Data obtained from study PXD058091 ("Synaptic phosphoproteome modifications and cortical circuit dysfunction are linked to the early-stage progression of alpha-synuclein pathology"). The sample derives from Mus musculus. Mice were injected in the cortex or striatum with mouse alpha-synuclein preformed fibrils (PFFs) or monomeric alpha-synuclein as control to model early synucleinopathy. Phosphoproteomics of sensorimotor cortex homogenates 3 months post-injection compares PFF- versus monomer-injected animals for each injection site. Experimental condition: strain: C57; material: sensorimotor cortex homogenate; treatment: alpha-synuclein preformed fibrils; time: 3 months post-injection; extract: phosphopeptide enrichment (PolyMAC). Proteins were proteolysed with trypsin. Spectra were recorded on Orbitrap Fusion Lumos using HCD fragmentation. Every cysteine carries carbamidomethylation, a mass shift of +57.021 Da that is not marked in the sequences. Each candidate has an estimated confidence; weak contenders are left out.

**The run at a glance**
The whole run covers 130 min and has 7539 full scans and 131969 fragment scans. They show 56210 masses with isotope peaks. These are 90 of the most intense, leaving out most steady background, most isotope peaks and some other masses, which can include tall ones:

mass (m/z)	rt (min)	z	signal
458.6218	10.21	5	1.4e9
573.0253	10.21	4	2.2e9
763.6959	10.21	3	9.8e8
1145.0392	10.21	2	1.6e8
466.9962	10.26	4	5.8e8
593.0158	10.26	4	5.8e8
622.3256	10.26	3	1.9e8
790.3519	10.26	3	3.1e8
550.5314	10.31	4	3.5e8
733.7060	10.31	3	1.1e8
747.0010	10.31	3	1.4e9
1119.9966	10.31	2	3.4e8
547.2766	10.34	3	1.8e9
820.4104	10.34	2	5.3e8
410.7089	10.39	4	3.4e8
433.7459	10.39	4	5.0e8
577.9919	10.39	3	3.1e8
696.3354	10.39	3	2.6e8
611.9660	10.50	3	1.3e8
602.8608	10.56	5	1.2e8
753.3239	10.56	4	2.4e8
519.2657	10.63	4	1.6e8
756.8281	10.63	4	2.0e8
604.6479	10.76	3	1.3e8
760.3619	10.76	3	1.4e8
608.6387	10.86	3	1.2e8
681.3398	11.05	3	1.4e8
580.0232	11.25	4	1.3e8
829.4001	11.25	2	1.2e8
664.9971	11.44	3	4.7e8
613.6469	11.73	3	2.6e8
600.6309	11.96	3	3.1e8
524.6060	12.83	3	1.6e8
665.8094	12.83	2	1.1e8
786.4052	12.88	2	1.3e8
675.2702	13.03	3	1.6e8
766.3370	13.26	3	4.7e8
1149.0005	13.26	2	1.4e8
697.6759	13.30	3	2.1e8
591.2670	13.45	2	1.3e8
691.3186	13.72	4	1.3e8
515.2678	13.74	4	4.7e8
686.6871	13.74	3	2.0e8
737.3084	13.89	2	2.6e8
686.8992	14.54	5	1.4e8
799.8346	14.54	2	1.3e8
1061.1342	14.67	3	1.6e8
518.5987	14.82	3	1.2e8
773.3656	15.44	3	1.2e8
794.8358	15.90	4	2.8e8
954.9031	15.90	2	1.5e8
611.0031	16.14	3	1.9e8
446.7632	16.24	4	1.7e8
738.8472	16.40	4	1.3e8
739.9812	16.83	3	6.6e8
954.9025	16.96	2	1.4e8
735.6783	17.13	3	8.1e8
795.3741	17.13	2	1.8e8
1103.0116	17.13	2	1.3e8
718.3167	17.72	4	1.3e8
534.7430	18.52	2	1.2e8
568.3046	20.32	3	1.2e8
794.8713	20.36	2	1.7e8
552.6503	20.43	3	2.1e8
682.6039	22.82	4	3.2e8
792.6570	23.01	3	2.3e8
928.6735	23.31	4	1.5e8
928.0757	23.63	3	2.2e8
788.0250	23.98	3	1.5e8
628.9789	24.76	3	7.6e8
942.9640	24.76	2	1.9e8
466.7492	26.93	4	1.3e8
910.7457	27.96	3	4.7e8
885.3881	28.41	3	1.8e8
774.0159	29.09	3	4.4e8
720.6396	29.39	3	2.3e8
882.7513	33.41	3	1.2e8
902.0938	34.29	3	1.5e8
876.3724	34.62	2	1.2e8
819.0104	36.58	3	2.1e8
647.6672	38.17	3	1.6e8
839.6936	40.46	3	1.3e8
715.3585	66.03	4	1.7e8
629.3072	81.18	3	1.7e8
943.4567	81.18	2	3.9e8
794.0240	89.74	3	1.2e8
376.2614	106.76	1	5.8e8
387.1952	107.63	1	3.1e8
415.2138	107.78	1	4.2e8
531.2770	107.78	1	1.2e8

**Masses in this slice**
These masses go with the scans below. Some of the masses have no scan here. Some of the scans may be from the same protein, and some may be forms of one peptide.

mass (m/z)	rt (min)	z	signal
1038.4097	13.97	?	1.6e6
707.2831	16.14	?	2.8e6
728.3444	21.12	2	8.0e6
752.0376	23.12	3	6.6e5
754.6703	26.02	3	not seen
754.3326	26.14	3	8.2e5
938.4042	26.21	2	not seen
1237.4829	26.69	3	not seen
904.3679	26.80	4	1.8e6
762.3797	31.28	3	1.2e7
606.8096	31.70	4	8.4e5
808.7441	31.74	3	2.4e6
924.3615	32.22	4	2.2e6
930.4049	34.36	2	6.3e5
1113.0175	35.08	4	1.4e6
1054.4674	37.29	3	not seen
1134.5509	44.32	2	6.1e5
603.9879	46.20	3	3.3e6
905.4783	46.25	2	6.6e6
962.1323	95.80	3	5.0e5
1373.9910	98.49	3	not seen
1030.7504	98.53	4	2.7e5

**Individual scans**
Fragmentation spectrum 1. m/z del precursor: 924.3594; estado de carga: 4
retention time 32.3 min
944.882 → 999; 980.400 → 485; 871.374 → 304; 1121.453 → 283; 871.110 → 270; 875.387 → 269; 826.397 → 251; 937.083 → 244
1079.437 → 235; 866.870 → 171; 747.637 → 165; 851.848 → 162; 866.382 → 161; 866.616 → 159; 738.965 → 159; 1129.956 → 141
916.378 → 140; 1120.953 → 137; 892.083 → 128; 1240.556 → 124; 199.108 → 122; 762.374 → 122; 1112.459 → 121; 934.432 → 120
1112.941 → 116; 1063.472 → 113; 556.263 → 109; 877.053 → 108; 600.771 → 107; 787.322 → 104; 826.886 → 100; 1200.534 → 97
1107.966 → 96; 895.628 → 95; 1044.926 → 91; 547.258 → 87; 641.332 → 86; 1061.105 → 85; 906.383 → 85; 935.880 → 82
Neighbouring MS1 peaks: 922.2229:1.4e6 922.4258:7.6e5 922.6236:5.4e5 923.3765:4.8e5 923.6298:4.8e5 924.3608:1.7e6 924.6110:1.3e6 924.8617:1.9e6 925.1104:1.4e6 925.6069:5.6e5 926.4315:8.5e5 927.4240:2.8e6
Top candidate: TPTPLMANDS[Phospho]TETS[Phospho]EAGEEEEDHEGDSENKER
Reliability: 35%
Also possible: TPT[Phospho]PLMANDSTETS[Phospho]EAGEEEEDHEGDSENKER (30%); TPTPLMANDST[Phospho]ETS[Phospho]EAGEEEEDHEGDSENKER (5%); other (30%)
Fragment matches, taking the likeliest candidate:
m/z 199.11: b2
m/z 600.77: y10++
m/z 641.33: b6
m/z 762.37: y6
m/z 787.32: y13++
m/z 851.85: y14++
m/z 916.38: y15++
m/z 934.43: y8
m/z 935.88: y16-H2O++
m/z 944.88: y16++
m/z 980.40: y17++
m/z 1044.93: y18++
m/z 1063.47: y9
m/z 1079.44: y19-H3PO4++
m/z 1129.96: y20-H3PO4++
m/z 1200.53: y10
m/z 1240.56: b12-H3PO4

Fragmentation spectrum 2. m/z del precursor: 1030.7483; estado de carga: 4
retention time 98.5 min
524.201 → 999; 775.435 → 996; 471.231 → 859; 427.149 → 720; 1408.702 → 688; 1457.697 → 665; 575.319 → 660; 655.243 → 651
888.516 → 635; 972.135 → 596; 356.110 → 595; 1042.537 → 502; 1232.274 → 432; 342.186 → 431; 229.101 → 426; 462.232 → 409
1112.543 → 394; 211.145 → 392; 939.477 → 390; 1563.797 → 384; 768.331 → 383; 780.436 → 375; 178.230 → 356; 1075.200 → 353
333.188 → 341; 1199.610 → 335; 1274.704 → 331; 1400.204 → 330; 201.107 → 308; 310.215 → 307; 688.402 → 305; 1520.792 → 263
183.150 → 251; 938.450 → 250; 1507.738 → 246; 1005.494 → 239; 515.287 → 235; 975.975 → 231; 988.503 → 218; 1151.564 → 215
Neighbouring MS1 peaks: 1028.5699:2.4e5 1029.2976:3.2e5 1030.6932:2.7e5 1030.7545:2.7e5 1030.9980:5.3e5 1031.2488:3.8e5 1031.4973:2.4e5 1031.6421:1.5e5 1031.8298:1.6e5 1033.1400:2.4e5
Top candidate: [Gln->pyro-Glu]-QEDAPMIEPLVPEETKQS[Phospho]SGEKLMDGSEILSLLESAR
Reliability: 40%
Also possible: [Gln->pyro-Glu]-QEDAPMIEPLVPEETKQSS[Phospho]GEKLMDGSEILSLLESAR (35%); [Gln->pyro-Glu]-QEDAPMIEPLVPEET[Phospho]KQSSGEKLMDGSEILSLLESAR (15%)
Fragment matches, taking the likeliest candidate:
m/z 183.15: int(PL-CO)
m/z 201.11: int(PM-CO)
m/z 211.15: int(PL)
m/z 229.10: int(PM)
m/z 310.22: int(PLV)
m/z 333.19: y3
m/z 342.19: int(PMI)
m/z 356.11: b3
m/z 427.15: b4
m/z 462.23: y4
m/z 471.23: int(PMIE)
m/z 524.20: b5
m/z 575.32: y5
m/z 655.24: b6
m/z 688.40: y6
m/z 768.33: b7
m/z 775.44: y7
m/z 888.52: y8
m/z 972.14: y26+++
m/z 1075.20: y29+++
m/z 1274.70: y12
m/z 1408.70: y26-H3PO4++
m/z 1457.70: y26++

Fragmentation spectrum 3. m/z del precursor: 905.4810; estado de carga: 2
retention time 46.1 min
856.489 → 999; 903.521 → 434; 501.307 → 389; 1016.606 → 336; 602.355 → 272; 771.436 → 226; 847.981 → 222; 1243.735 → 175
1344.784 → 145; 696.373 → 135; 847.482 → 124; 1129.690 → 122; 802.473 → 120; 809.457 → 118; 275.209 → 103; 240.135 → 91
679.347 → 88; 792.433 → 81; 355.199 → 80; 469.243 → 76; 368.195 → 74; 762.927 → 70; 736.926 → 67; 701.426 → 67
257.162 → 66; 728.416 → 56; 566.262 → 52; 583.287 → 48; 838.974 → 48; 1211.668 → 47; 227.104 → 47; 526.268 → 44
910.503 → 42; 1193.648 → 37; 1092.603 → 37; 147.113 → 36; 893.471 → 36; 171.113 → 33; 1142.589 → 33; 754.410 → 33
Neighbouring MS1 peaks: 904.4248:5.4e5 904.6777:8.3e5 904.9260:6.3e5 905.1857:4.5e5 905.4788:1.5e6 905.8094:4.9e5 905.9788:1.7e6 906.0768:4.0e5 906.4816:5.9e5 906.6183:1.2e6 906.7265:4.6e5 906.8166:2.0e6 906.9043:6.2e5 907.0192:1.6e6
Top candidate: GIS[Phospho]QTNLITTVTPEKK
Reliability: 99%
Also possible: none close
Fragment matches:
m/z 147.11: y1
m/z 171.11: b2
m/z 227.10: int(PE)
m/z 240.14: b3-H3PO4
m/z 275.21: y2
m/z 355.20: int(PEK)
m/z 368.20: b4-H3PO4
m/z 469.24: b5-H3PO4
m/z 501.31: y4
m/z 583.29: b6-H3PO4
m/z 602.36: y5
m/z 696.37: b7-H3PO4
m/z 701.43: y6
m/z 728.42: y13-NH3++
m/z 736.93: y13++
m/z 771.44: y14-H3PO4++
m/z 802.47: y7
m/z 809.46: b8-H3PO4
m/z 856.49: precursor-H3PO4++
m/z 903.52: y8
m/z 910.50: b9-H3PO4
m/z 1016.61: y9
m/z 1129.69: y10
m/z 1211.67: b12-H3PO4
m/z 1243.74: y11
m/z 1344.78: y12

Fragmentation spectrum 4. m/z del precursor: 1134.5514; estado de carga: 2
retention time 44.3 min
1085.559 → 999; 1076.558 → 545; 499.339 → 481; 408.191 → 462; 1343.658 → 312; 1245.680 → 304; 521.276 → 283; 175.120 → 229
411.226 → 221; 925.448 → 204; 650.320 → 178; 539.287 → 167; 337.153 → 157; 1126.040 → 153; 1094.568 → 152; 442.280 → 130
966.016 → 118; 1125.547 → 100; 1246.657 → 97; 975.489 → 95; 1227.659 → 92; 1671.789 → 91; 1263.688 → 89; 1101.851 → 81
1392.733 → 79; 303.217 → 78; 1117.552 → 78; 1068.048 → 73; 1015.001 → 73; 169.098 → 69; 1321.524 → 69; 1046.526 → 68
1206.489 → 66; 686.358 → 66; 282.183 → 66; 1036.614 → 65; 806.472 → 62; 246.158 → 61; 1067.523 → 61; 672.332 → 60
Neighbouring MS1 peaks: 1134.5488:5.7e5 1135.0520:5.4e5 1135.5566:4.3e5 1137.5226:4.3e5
Top candidate: [Gln->pyro-Glu]-QQPALEQFPEAAAHST[Phospho]PVKR
Reliability: 75%
Also possible: [Gln->pyro-Glu]-QQPALEQFPEAAAHS[Phospho]TPVKR (25%)
Fragment matches, taking the likeliest candidate:
m/z 169.10: int(PA)
m/z 175.12: y1
m/z 282.18: int(PAL)
m/z 303.22: y2
m/z 337.15: b3
m/z 408.19: b4
m/z 411.23: int(PALE)
m/z 499.34: y4
m/z 521.28: b5
m/z 539.29: int(PALEQ)
m/z 650.32: b6
m/z 672.33: y12++
m/z 686.36: int(PALEQF)
m/z 806.47: y7-H3PO4
m/z 925.45: b8
m/z 966.02: y18-H3PO4++
m/z 975.49: y8
m/z 1015.00: y18++
m/z 1046.53: y9
m/z 1085.56: precursor-H3PO4++
m/z 1117.55: y10
m/z 1125.55: precursor-H2O++
m/z 1126.04: precursor-NH3++
m/z 1245.68: y12-H3PO4
m/z 1343.66: y12
m/z 1671.79: b16-H3PO4

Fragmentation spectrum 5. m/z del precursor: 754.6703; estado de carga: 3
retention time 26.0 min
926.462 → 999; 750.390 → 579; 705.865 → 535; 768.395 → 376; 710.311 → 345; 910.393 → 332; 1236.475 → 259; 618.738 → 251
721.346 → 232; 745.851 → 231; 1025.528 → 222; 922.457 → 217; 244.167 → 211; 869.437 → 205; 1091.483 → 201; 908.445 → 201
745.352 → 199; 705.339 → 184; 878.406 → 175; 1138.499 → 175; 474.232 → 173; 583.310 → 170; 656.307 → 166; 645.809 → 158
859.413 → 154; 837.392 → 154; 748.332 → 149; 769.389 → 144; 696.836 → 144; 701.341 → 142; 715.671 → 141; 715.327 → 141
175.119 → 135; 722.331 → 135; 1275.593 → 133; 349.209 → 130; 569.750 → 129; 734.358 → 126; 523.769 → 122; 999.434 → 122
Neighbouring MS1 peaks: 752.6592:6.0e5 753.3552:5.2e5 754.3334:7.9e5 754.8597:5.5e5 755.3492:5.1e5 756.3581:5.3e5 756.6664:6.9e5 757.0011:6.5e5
Top candidate: YTM[Oxidation]S[Phospho]RSLDGEVGTGQYATTK isolated at M+1
Reliability: 35%
Also possible: YTM[Oxidation]SRS[Phospho]LDGEVGTGQYATTK isolated at M+1 (30%); YT[Phospho]M[Oxidation]SRSLDGEVGTGQYATTK isolated at M+1 (25%)
Fragment matches, taking the likeliest candidate:
m/z 349.21: y3
m/z 569.75: b10-H3PO4++
m/z 583.31: y5
m/z 618.74: b10++
m/z 748.33: precursor-H2O+++
m/z 750.39: y7-H2O
m/z 768.40: y7
m/z 837.39: b7-H3PO4
m/z 869.44: y8
m/z 908.45: y9-H2O
m/z 926.46: y9
m/z 1025.53: y10
m/z 1138.50: b10-H3PO4
m/z 1236.48: b10

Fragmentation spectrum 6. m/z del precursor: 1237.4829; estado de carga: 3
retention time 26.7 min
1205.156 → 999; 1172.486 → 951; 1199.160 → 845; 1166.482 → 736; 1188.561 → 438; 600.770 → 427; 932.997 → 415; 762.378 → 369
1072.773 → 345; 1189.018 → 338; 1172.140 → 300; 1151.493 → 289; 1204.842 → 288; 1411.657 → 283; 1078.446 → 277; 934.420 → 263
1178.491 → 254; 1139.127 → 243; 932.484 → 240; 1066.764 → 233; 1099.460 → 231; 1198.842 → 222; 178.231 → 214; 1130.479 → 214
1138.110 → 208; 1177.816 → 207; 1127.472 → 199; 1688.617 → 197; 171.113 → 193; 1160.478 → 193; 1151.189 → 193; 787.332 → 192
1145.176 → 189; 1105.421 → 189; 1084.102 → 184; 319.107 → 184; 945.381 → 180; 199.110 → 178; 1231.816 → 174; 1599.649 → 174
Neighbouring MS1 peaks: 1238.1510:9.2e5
Top candidate: TPT[Phospho]PLM[Oxidation]ANDS[Phospho]TETSEAGEEEEDHEGDSENKER
Reliability: 15%
Also possible: TPT[Phospho]PLM[Oxidation]ANDSTETS[Phospho]EAGEEEEDHEGDSENKER (10%); TPT[Phospho]PLM[Oxidation]ANDST[Phospho]ETSEAGEEEEDHEGDSENKER (5%); TPT[Phospho]PLM[Oxidation]ANDSTET[Phospho]SEAGEEEEDHEGDSENKER (5%); other (65%)
Fragment matches, taking the likeliest candidate:
m/z 171.11: a2
m/z 199.11: b2
m/z 600.77: y10++
m/z 762.38: y6
m/z 787.33: y13++
m/z 934.42: y8
m/z 1231.82: precursor-NH3+++

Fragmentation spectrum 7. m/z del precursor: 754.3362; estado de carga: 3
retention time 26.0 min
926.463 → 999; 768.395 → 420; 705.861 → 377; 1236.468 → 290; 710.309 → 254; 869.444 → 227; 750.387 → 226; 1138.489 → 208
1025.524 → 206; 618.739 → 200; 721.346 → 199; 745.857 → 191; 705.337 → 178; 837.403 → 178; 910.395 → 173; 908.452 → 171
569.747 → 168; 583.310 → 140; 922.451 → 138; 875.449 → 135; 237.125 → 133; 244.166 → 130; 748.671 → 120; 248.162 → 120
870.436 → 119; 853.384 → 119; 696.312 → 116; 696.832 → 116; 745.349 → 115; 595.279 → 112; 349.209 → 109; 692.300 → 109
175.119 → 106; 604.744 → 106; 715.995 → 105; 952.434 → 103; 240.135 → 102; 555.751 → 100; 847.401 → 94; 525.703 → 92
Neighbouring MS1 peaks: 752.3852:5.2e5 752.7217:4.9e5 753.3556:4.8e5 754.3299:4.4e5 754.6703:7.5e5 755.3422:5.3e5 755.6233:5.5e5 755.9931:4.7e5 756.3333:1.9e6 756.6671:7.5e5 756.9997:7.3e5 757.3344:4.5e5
Top candidate: YTM[Oxidation]S[Phospho]RSLDGEVGTGQYATTK
Reliability: 40%
Also possible: YTM[Oxidation]SRS[Phospho]LDGEVGTGQYATTK (30%); YT[Phospho]M[Oxidation]SRSLDGEVGTGQYATTK (20%)
Fragment matches, taking the likeliest candidate:
m/z 237.13: a2
m/z 248.16: y2
m/z 349.21: y3
m/z 525.70: b8++
m/z 569.75: b10-H3PO4++
m/z 583.31: y5
m/z 618.74: b10++
m/z 748.67: precursor-NH3+++
m/z 750.39: y7-H2O
m/z 768.40: y7
m/z 837.40: b7-H3PO4
m/z 869.44: y8
m/z 908.45: y9-H2O
m/z 926.46: y9
m/z 952.43: b8-H3PO4
m/z 1025.52: y10
m/z 1138.49: b10-H3PO4
m/z 1236.47: b10

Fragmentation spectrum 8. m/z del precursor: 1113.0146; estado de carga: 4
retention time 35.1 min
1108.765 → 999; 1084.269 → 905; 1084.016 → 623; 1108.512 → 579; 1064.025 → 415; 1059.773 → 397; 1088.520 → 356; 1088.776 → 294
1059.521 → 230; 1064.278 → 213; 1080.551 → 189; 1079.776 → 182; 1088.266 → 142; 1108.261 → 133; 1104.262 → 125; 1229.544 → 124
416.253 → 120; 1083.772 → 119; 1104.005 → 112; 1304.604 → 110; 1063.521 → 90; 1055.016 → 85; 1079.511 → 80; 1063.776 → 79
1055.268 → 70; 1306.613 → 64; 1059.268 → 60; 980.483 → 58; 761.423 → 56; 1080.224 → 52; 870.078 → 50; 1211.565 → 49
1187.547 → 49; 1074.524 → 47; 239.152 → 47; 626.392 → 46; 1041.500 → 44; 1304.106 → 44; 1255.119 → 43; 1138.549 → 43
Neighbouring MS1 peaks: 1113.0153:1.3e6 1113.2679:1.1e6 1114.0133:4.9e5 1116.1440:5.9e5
Top candidate: EQRGEEVDQSAPEQEQPATVSHEEEQASTIRTS[Phospho]EGLEQK isolated at M+2
Reliability: 15%
Also possible: EQRGEEVDQSAPEQEQPATVSHEEEQAS[Phospho]TIRTSEGLEQK isolated at M+2 (10%); EQRGEEVDQSAPEQEQPATVS[Phospho]HEEEQASTIRTSEGLEQK isolated at M+2 (10%); EQRGEEVDQSAPEQEQPATVSHEEEQASTIRT[Phospho]SEGLEQK isolated at M+2 (5%); other (60%)
Fragment matches, taking the likeliest candidate:
m/z 1108.26: precursor-NH3++++
m/z 1108.51: precursor-NH3++++ isotope
m/z 1108.77: precursor-NH3++++ 2nd isotope
m/z 1211.57: y21-NH3++
m/z 1229.54: b11
m/z 1255.12: y23-H3PO4++
m/z 1304.11: y23++
m/z 1304.60: y23++ isotope

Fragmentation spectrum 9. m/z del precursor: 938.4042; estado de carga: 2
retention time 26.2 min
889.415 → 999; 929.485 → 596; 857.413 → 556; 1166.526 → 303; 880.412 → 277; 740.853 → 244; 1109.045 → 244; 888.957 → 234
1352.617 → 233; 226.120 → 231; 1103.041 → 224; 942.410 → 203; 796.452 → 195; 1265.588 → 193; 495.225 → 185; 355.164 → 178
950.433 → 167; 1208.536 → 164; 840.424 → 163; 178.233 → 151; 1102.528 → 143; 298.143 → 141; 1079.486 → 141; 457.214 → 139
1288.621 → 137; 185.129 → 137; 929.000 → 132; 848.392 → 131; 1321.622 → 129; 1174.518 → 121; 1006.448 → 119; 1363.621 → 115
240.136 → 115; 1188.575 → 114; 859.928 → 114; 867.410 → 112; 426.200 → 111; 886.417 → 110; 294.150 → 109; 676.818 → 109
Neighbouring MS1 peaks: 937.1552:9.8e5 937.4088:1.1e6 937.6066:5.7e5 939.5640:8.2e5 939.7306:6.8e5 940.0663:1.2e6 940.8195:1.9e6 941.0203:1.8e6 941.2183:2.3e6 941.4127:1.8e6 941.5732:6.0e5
Top candidate: S[Phospho]LDGASVSENHEIYM[Oxidation]K
Reliability: 99%
Also possible: none close
Fragment matches:
m/z 294.15: y2
m/z 298.14: b3-H3PO4
m/z 355.16: b4-H3PO4
m/z 426.20: b5-H3PO4
m/z 457.21: y3
m/z 676.82: y11++
m/z 740.85: y13++
m/z 889.42: precursor-H3PO4++
m/z 942.41: b10-H3PO4
m/z 950.43: y7
m/z 1079.49: y8
m/z 1102.53: y9-CH4SO
m/z 1166.53: y9
m/z 1208.54: b12-H3PO4
m/z 1265.59: y10
m/z 1288.62: y11-CH4SO
m/z 1321.62: b13-H3PO4
m/z 1352.62: y11

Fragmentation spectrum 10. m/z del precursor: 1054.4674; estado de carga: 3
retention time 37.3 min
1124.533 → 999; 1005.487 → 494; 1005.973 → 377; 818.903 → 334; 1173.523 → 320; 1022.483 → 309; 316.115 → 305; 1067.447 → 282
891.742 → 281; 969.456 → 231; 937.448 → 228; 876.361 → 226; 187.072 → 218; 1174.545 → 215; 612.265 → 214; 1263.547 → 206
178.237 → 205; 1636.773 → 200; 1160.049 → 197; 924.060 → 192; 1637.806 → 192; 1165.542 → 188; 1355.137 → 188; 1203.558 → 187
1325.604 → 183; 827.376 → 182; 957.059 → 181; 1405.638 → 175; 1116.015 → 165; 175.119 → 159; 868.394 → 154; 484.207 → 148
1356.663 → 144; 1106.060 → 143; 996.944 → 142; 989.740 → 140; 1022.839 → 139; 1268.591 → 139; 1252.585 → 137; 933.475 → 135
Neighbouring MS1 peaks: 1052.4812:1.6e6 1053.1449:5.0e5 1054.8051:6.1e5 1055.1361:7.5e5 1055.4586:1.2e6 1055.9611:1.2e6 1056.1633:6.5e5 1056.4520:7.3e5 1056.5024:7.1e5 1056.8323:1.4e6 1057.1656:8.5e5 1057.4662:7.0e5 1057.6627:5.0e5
Top candidate: GEEVDQSAPEQEQPATVS[Phospho]HEEEQASTIR
Reliability: 45%
Also possible: GEEVDQSAPEQEQPATVSHEEEQAS[Phospho]TIR (35%); GEEVDQSAPEQEQPATVSHEEEQAST[Phospho]IR (10%)
Fragment matches, taking the likeliest candidate:
m/z 175.12: y1
m/z 187.07: b2
m/z 316.12: b3
m/z 484.21: int(PEQE)
m/z 612.27: int(PEQEQ)
m/z 818.90: y15-H3PO4++
m/z 933.48: y8
m/z 1124.53: y20-H3PO4++
m/z 1160.05: y21-H3PO4++
m/z 1173.52: y20++
m/z 1203.56: y22-H3PO4++
m/z 1268.59: y11-H3PO4

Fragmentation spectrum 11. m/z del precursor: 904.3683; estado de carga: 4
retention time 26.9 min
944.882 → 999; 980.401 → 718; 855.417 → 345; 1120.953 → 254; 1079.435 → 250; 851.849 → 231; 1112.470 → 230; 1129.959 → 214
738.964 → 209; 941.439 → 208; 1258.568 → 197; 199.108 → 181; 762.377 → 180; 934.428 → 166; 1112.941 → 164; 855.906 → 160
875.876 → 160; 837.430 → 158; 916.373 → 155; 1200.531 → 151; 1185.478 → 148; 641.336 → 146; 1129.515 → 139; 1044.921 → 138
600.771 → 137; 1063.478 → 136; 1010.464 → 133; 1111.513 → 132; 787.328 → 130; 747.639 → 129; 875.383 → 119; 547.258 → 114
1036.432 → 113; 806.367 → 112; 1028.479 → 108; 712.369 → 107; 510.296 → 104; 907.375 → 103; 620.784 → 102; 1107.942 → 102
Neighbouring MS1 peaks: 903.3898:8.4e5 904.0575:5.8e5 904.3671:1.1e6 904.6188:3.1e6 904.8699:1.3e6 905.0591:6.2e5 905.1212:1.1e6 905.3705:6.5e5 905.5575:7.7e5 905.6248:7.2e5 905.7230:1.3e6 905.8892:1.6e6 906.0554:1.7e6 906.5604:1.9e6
Top candidate: TPTPLMANDSTETS[Phospho]EAGEEEEDHEGDSENKER
Reliability: 80%
Also possible: TPTPLMANDSTET[Phospho]SEAGEEEEDHEGDSENKER (5%); TPTPLMANDST[Phospho]ETSEAGEEEEDHEGDSENKER (5%)
Fragment matches, taking the likeliest candidate:
m/z 199.11: b2
m/z 510.30: b5
m/z 600.77: y10++
m/z 641.34: b6
m/z 712.37: b7
m/z 762.38: y6
m/z 787.33: y13++
m/z 851.85: y14++
m/z 907.38: y15-H2O++
m/z 916.37: y15++
m/z 934.43: y8
m/z 941.44: b9
m/z 944.88: y16++
m/z 980.40: y17++
m/z 1010.46: b10-H2O
m/z 1028.48: b10
m/z 1044.92: y18++
m/z 1063.48: y9
m/z 1079.44: y19-H3PO4++
m/z 1111.51: b11-H2O
m/z 1129.52: b11
m/z 1129.96: y20-H3PO4++
m/z 1200.53: y10
m/z 1258.57: b12

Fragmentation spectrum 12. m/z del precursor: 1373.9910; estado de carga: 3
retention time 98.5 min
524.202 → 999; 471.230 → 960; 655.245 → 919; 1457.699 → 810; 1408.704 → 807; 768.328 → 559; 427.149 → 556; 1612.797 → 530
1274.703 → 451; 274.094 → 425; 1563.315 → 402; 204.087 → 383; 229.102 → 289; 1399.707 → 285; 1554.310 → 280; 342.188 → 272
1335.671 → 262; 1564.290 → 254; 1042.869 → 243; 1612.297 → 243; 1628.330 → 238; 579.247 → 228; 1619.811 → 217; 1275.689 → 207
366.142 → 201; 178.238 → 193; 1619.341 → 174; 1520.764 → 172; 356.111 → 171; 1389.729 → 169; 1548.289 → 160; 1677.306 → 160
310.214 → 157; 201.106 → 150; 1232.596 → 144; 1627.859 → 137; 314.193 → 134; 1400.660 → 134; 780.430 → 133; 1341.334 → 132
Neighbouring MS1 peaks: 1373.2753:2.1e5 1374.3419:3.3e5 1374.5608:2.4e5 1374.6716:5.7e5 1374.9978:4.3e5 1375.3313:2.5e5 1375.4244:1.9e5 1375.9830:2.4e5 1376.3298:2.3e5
Top candidate: [Gln->pyro-Glu]-QEDAPMIEPLVPEETKQS[Phospho]SGEKLMDGSEILSLLESAR
Reliability: 35%
Also possible: [Gln->pyro-Glu]-QEDAPMIEPLVPEETKQSS[Phospho]GEKLMDGSEILSLLESAR (35%); [Gln->pyro-Glu]-QEDAPMIEPLVPEET[Phospho]KQSSGEKLMDGSEILSLLESAR (15%)
Fragment matches, taking the likeliest candidate:
m/z 201.11: int(PM-CO)
m/z 229.10: int(PM)
m/z 310.21: int(PLV)
m/z 342.19: int(PMI)
m/z 356.11: b3
m/z 427.15: b4
m/z 471.23: int(PMIE)
m/z 524.20: b5
m/z 655.25: b6
m/z 768.33: b7
m/z 1274.70: y12
m/z 1341.33: precursor-H3PO4+++
m/z 1389.73: y13
m/z 1400.66: y25-NH3++
m/z 1408.70: y26-H3PO4++
m/z 1457.70: y26++
m/z 1520.76: y14
m/z 1563.32: y29-H3PO4++
m/z 1612.30: y29++
m/z 1612.80: y29++ isotope

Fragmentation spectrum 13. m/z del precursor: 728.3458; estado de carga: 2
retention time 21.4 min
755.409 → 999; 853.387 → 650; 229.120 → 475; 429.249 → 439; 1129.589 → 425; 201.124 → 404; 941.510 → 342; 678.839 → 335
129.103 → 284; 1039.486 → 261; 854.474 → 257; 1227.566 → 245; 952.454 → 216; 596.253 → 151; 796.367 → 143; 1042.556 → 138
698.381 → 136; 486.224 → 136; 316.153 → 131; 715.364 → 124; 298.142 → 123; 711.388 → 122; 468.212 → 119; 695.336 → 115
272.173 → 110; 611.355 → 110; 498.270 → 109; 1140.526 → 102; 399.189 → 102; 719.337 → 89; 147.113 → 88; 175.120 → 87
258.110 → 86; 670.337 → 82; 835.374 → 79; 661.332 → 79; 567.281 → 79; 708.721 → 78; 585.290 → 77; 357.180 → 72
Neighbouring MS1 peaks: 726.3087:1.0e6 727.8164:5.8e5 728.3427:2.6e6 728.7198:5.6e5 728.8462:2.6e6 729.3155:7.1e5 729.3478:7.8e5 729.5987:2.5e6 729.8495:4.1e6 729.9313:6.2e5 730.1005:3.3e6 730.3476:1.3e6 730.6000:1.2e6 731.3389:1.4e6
Top candidate: VESTSVGSIS[Phospho]PGGAK
Reliability: 99%
Also possible: none close
Fragment matches:
m/z 129.10: y1-H2O
m/z 147.11: y1
m/z 201.12: a2
m/z 229.12: b2
m/z 298.14: b3-H2O
m/z 316.15: b3
m/z 399.19: b4-H2O
m/z 429.25: y5
m/z 468.21: y10-NH3++
m/z 486.22: b5-H2O
m/z 498.27: y6-H3PO4
m/z 585.29: b6-H2O
m/z 596.25: y6
m/z 611.36: y7-H3PO4
m/z 698.38: y8-H3PO4
m/z 719.34: precursor-H2O++
m/z 755.41: y9-H3PO4
m/z 796.37: y8
m/z 835.37: y9-H2O
m/z 853.39: y9
m/z 854.47: y10-H3PO4
m/z 941.51: y11-H3PO4
m/z 952.45: y10
m/z 1039.49: y11
m/z 1042.56: y12-H3PO4
m/z 1129.59: y13-H3PO4
m/z 1140.53: y12
m/z 1227.57: y13

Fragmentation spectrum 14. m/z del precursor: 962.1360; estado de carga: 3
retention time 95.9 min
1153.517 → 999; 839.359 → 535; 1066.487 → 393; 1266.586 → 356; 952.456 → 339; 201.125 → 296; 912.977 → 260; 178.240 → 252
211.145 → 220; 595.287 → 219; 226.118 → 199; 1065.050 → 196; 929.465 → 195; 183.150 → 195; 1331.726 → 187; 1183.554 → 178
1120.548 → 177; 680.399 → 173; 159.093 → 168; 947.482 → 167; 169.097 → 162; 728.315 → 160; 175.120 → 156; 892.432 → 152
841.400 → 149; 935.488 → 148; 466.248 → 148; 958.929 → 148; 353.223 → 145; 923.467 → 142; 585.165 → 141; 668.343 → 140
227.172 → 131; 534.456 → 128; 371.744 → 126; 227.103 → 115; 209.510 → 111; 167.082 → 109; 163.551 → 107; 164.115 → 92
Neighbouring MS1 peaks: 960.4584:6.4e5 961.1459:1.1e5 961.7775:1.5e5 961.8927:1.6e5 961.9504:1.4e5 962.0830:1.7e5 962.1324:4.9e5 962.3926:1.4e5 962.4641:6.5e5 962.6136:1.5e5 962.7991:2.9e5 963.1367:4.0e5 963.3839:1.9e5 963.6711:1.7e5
Top candidate: DLPLAAVDLS[Phospho]TGGSQLLSNLDEEYQR
Reliability: 40%
Also possible: DLPLAAVDLSTGGS[Phospho]QLLSNLDEEYQR (35%); DLPLAAVDLST[Phospho]GGSQLLSNLDEEYQR (15%)
Fragment matches, taking the likeliest candidate:
m/z 175.12: y1
m/z 183.15: int(LP-CO)
m/z 201.13: a2
m/z 211.15: int(LP)
m/z 353.22: int(PLAA)
m/z 466.25: y3
m/z 595.29: y4
m/z 680.40: b7
m/z 839.36: y6
m/z 929.47: precursor-H3PO4+++
m/z 952.46: y7
m/z 1066.49: y8
m/z 1153.52: y9

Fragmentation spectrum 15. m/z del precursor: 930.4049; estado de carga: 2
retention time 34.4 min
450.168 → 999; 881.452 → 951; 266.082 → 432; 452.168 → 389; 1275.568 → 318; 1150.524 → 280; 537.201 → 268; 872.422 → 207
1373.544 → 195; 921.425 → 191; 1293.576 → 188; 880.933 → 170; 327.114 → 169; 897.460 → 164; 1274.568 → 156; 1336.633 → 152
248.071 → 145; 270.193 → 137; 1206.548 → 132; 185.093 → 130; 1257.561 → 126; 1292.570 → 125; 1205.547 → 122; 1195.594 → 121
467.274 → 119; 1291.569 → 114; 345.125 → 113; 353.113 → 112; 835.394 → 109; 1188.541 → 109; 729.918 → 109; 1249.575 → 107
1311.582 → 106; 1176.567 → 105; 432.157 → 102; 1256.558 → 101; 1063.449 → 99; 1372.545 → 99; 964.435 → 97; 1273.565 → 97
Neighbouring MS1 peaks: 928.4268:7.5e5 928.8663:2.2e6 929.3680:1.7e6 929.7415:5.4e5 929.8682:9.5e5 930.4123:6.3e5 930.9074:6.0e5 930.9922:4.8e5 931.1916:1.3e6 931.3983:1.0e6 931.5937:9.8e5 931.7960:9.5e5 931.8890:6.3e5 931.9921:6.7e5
Against scan 9, this peptide measures about 16.00 Da lighter. Moved by the same mass: that scan's y9 to 1150.52, y10 to 1249.58, y11 to 1336.63.
Top candidate: S[Phospho]LDGASVSENHEIYMK
Reliability: 60%
Also possible: other (40%)
Fragment matches:
m/z 1150.52: y9
m/z 1249.58: y10
m/z 1336.63: y11

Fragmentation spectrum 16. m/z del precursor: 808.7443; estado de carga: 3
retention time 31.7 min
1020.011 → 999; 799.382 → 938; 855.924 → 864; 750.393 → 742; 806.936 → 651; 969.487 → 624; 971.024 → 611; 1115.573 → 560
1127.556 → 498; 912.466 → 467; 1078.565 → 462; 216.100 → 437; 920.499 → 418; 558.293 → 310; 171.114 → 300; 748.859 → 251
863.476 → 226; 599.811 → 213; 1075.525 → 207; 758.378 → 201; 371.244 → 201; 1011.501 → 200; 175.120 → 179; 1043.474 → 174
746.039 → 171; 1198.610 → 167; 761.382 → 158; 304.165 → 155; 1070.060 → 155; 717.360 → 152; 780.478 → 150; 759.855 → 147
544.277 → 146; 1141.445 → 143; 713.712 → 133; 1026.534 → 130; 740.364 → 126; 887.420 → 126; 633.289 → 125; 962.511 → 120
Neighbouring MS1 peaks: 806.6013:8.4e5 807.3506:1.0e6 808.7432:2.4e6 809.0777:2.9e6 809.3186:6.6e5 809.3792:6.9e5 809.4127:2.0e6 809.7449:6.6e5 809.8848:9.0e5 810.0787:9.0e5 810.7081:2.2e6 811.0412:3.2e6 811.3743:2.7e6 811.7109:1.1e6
Relative to scan 3, the neutral mass is about 614.26 Da heavier. Recurring here: that scan's b2. Moved by the same mass: scan 3's y1 to 761.38 (y6 here), y4 to 1115.57 (y9 here).
Top candidate: GISQTNLITTVT[Phospho]PEKKAEEER
Reliability: 99%
Also possible: none close
Fragment matches:
m/z 171.11: b2
m/z 175.12: y1
m/z 216.10: int(SQ)
m/z 304.17: y2
m/z 558.29: y9++
m/z 599.81: y10-H3PO4++
m/z 633.29: y5
m/z 748.86: y12++
m/z 750.39: y13-H3PO4++
m/z 761.38: y6
m/z 799.38: y13++
m/z 806.94: y14-H3PO4++
m/z 855.92: y14++
m/z 863.48: y15-H3PO4++
m/z 912.47: y15++
m/z 920.50: y16-H3PO4++
m/z 969.49: y16++
m/z 971.02: y17-H3PO4++
m/z 1011.50: y17-NH3++
m/z 1020.01: y17++
m/z 1075.53: y18-NH3++
m/z 1078.57: y19-H3PO4++
m/z 1115.57: y9
m/z 1127.56: y19++
m/z 1198.61: y10-H3PO4

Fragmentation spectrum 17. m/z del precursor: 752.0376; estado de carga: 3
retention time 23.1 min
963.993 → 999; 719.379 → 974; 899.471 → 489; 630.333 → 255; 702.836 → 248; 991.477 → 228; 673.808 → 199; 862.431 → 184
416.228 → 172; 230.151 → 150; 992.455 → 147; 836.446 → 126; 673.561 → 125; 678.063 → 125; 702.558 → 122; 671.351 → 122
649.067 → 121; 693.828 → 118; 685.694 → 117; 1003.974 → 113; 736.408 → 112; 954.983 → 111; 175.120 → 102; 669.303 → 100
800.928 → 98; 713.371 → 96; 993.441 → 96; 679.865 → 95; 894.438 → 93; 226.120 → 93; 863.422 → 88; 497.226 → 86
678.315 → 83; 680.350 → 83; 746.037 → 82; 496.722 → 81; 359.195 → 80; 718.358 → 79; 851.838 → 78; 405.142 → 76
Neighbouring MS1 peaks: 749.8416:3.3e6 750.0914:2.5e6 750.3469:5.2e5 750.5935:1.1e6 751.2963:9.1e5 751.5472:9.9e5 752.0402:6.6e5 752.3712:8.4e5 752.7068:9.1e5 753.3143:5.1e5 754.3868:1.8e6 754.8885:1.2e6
Top candidate: TKEGS[Phospho]AELVPRPAPSSAGTYR
Reliability: 90%
Also possible: none close
Fragment matches:
m/z 175.12: y1
m/z 230.15: b2
m/z 359.20: b3
m/z 630.33: y12++
m/z 671.35: y13-NH3++
m/z 679.87: y13++
m/z 718.36: y20+++
m/z 719.38: precursor-H3PO4+++
m/z 736.41: y14++
m/z 746.04: precursor-H2O+++
m/z 800.93: y15++
m/z 836.45: y16++
m/z 899.47: y18-H3PO4++
m/z 963.99: y19-H3PO4++
m/z 1003.97: y19-H2O++

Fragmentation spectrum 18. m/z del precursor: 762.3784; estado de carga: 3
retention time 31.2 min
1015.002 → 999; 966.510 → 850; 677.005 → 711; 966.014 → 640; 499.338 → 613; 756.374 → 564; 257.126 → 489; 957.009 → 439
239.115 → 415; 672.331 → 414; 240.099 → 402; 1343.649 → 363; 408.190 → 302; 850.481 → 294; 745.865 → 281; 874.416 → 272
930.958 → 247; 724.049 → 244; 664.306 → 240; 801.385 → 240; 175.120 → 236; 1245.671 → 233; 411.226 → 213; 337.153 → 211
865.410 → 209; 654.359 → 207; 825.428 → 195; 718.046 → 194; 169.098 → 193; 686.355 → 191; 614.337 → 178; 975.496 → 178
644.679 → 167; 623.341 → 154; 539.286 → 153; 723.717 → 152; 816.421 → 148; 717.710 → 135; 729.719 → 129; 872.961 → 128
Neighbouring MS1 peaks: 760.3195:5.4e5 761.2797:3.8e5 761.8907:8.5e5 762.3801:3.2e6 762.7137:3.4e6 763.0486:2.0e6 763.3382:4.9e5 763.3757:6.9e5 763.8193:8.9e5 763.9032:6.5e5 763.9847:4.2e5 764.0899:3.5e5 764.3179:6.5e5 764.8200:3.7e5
Top candidate: QQPALEQFPEAAAHST[Phospho]PVKR
Reliability: 50%
Also possible: QQPALEQFPEAAAHS[Phospho]TPVKR (40%)
Fragment matches, taking the likeliest candidate:
m/z 169.10: int(PA)
m/z 175.12: y1
m/z 239.12: b2-H2O
m/z 240.10: b2-NH3
m/z 257.13: b2
m/z 337.15: b3-NH3
m/z 408.19: b4-NH3
m/z 411.23: int(PALE)
m/z 499.34: y4
m/z 539.29: int(PALEQ)
m/z 623.34: y12-H3PO4++
m/z 672.33: y12++
m/z 677.01: y18+++
m/z 686.36: int(PALEQF)
m/z 729.72: precursor-H3PO4+++
m/z 745.87: y13++
m/z 756.37: precursor-H2O+++
m/z 801.39: y14-NH3++
m/z 825.43: y15-H3PO4++
m/z 865.41: y15-H2O++
m/z 874.42: y15++
m/z 930.96: y16++
m/z 966.01: y18-H3PO4++
m/z 966.51: y18-H3PO4++ isotope
m/z 1015.00: y18++
m/z 1245.67: y12-H3PO4
m/z 1343.65: y12

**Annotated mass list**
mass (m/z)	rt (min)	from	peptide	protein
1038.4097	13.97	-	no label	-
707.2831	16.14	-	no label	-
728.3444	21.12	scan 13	VESTSVGSIS[Phospho]PGGAK	Epb41l3
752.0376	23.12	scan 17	TKEGS[Phospho]AELVPRPAPSSAGTYR	Xkr7
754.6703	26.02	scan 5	YTM[Oxidation]S[Phospho]RSLDGEVGTGQYATTK isolated at M+1 (site uncertain)	a variant or close relative of Epb41l3
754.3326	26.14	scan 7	YTM[Oxidation]S[Phospho]RSLDGEVGTGQYATTK (site uncertain)	a variant or close relative of Epb41l3
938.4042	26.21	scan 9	S[Phospho]LDGASVSENHEIYM[Oxidation]K	Epb41l3
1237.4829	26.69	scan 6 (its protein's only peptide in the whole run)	TPT[Phospho]PLM[Oxidation]ANDS[Phospho]TETSEAGEEEEDHEGDSENKER (only a guess)	Vat1l, if the peptide is right (rests on one peptide)
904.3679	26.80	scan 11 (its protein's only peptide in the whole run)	TPTPLMANDSTETS[Phospho]EAGEEEEDHEGDSENKER (site uncertain)	Vat1l (rests on one peptide)
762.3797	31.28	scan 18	QQPALEQFPEAAAHST[Phospho]PVKR (site uncertain)	Epb41l3
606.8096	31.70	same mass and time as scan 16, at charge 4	GISQTNLITTVT[Phospho]PEKKAEEER	Epb41l3
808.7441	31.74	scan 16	GISQTNLITTVT[Phospho]PEKKAEEER	Epb41l3
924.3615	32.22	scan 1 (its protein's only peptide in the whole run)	TPTPLMANDS[Phospho]TETS[Phospho]EAGEEEEDHEGDSENKER (only a guess)	Vat1l, if the peptide is right (rests on one peptide)
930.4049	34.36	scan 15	S[Phospho]LDGASVSENHEIYMK (uncertain)	Epb41l3, if the peptide is right
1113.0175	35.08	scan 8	EQRGEEVDQSAPEQEQPATVSHEEEQASTIRTS[Phospho]EGLEQK isolated at M+2 (only a guess)	Epb41l3, if the peptide is right
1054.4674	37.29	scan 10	GEEVDQSAPEQEQPATVS[Phospho]HEEEQASTIR (site uncertain)	Epb41l3
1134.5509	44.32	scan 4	[Gln->pyro-Glu]-QQPALEQFPEAAAHST[Phospho]PVKR (site uncertain)	Epb41l3
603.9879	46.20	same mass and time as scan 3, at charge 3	GIS[Phospho]QTNLITTVTPEKK	Epb41l3
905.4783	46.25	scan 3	GIS[Phospho]QTNLITTVTPEKK	Epb41l3
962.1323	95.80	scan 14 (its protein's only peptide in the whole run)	DLPLAAVDLS[Phospho]TGGSQLLSNLDEEYQR (site uncertain)	Tmem266 (rests on one peptide)
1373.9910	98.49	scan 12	[Gln->pyro-Glu]-QEDAPMIEPLVPEETKQS[Phospho]SGEKLMDGSEILSLLESAR (site uncertain)	Epb41l3
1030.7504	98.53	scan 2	[Gln->pyro-Glu]-QEDAPMIEPLVPEETKQS[Phospho]SGEKLMDGSEILSLLESAR (site uncertain)	Epb41l3

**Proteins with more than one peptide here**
- Scans 2, 3, 4, 5, 7, 9, 10, 12, 13, 16 and 18: 8 peptides of Band 4.1-like protein 3 (Epb41l3, Q9WV92) or of its close relatives. Scans 8 and 15 may belong here too.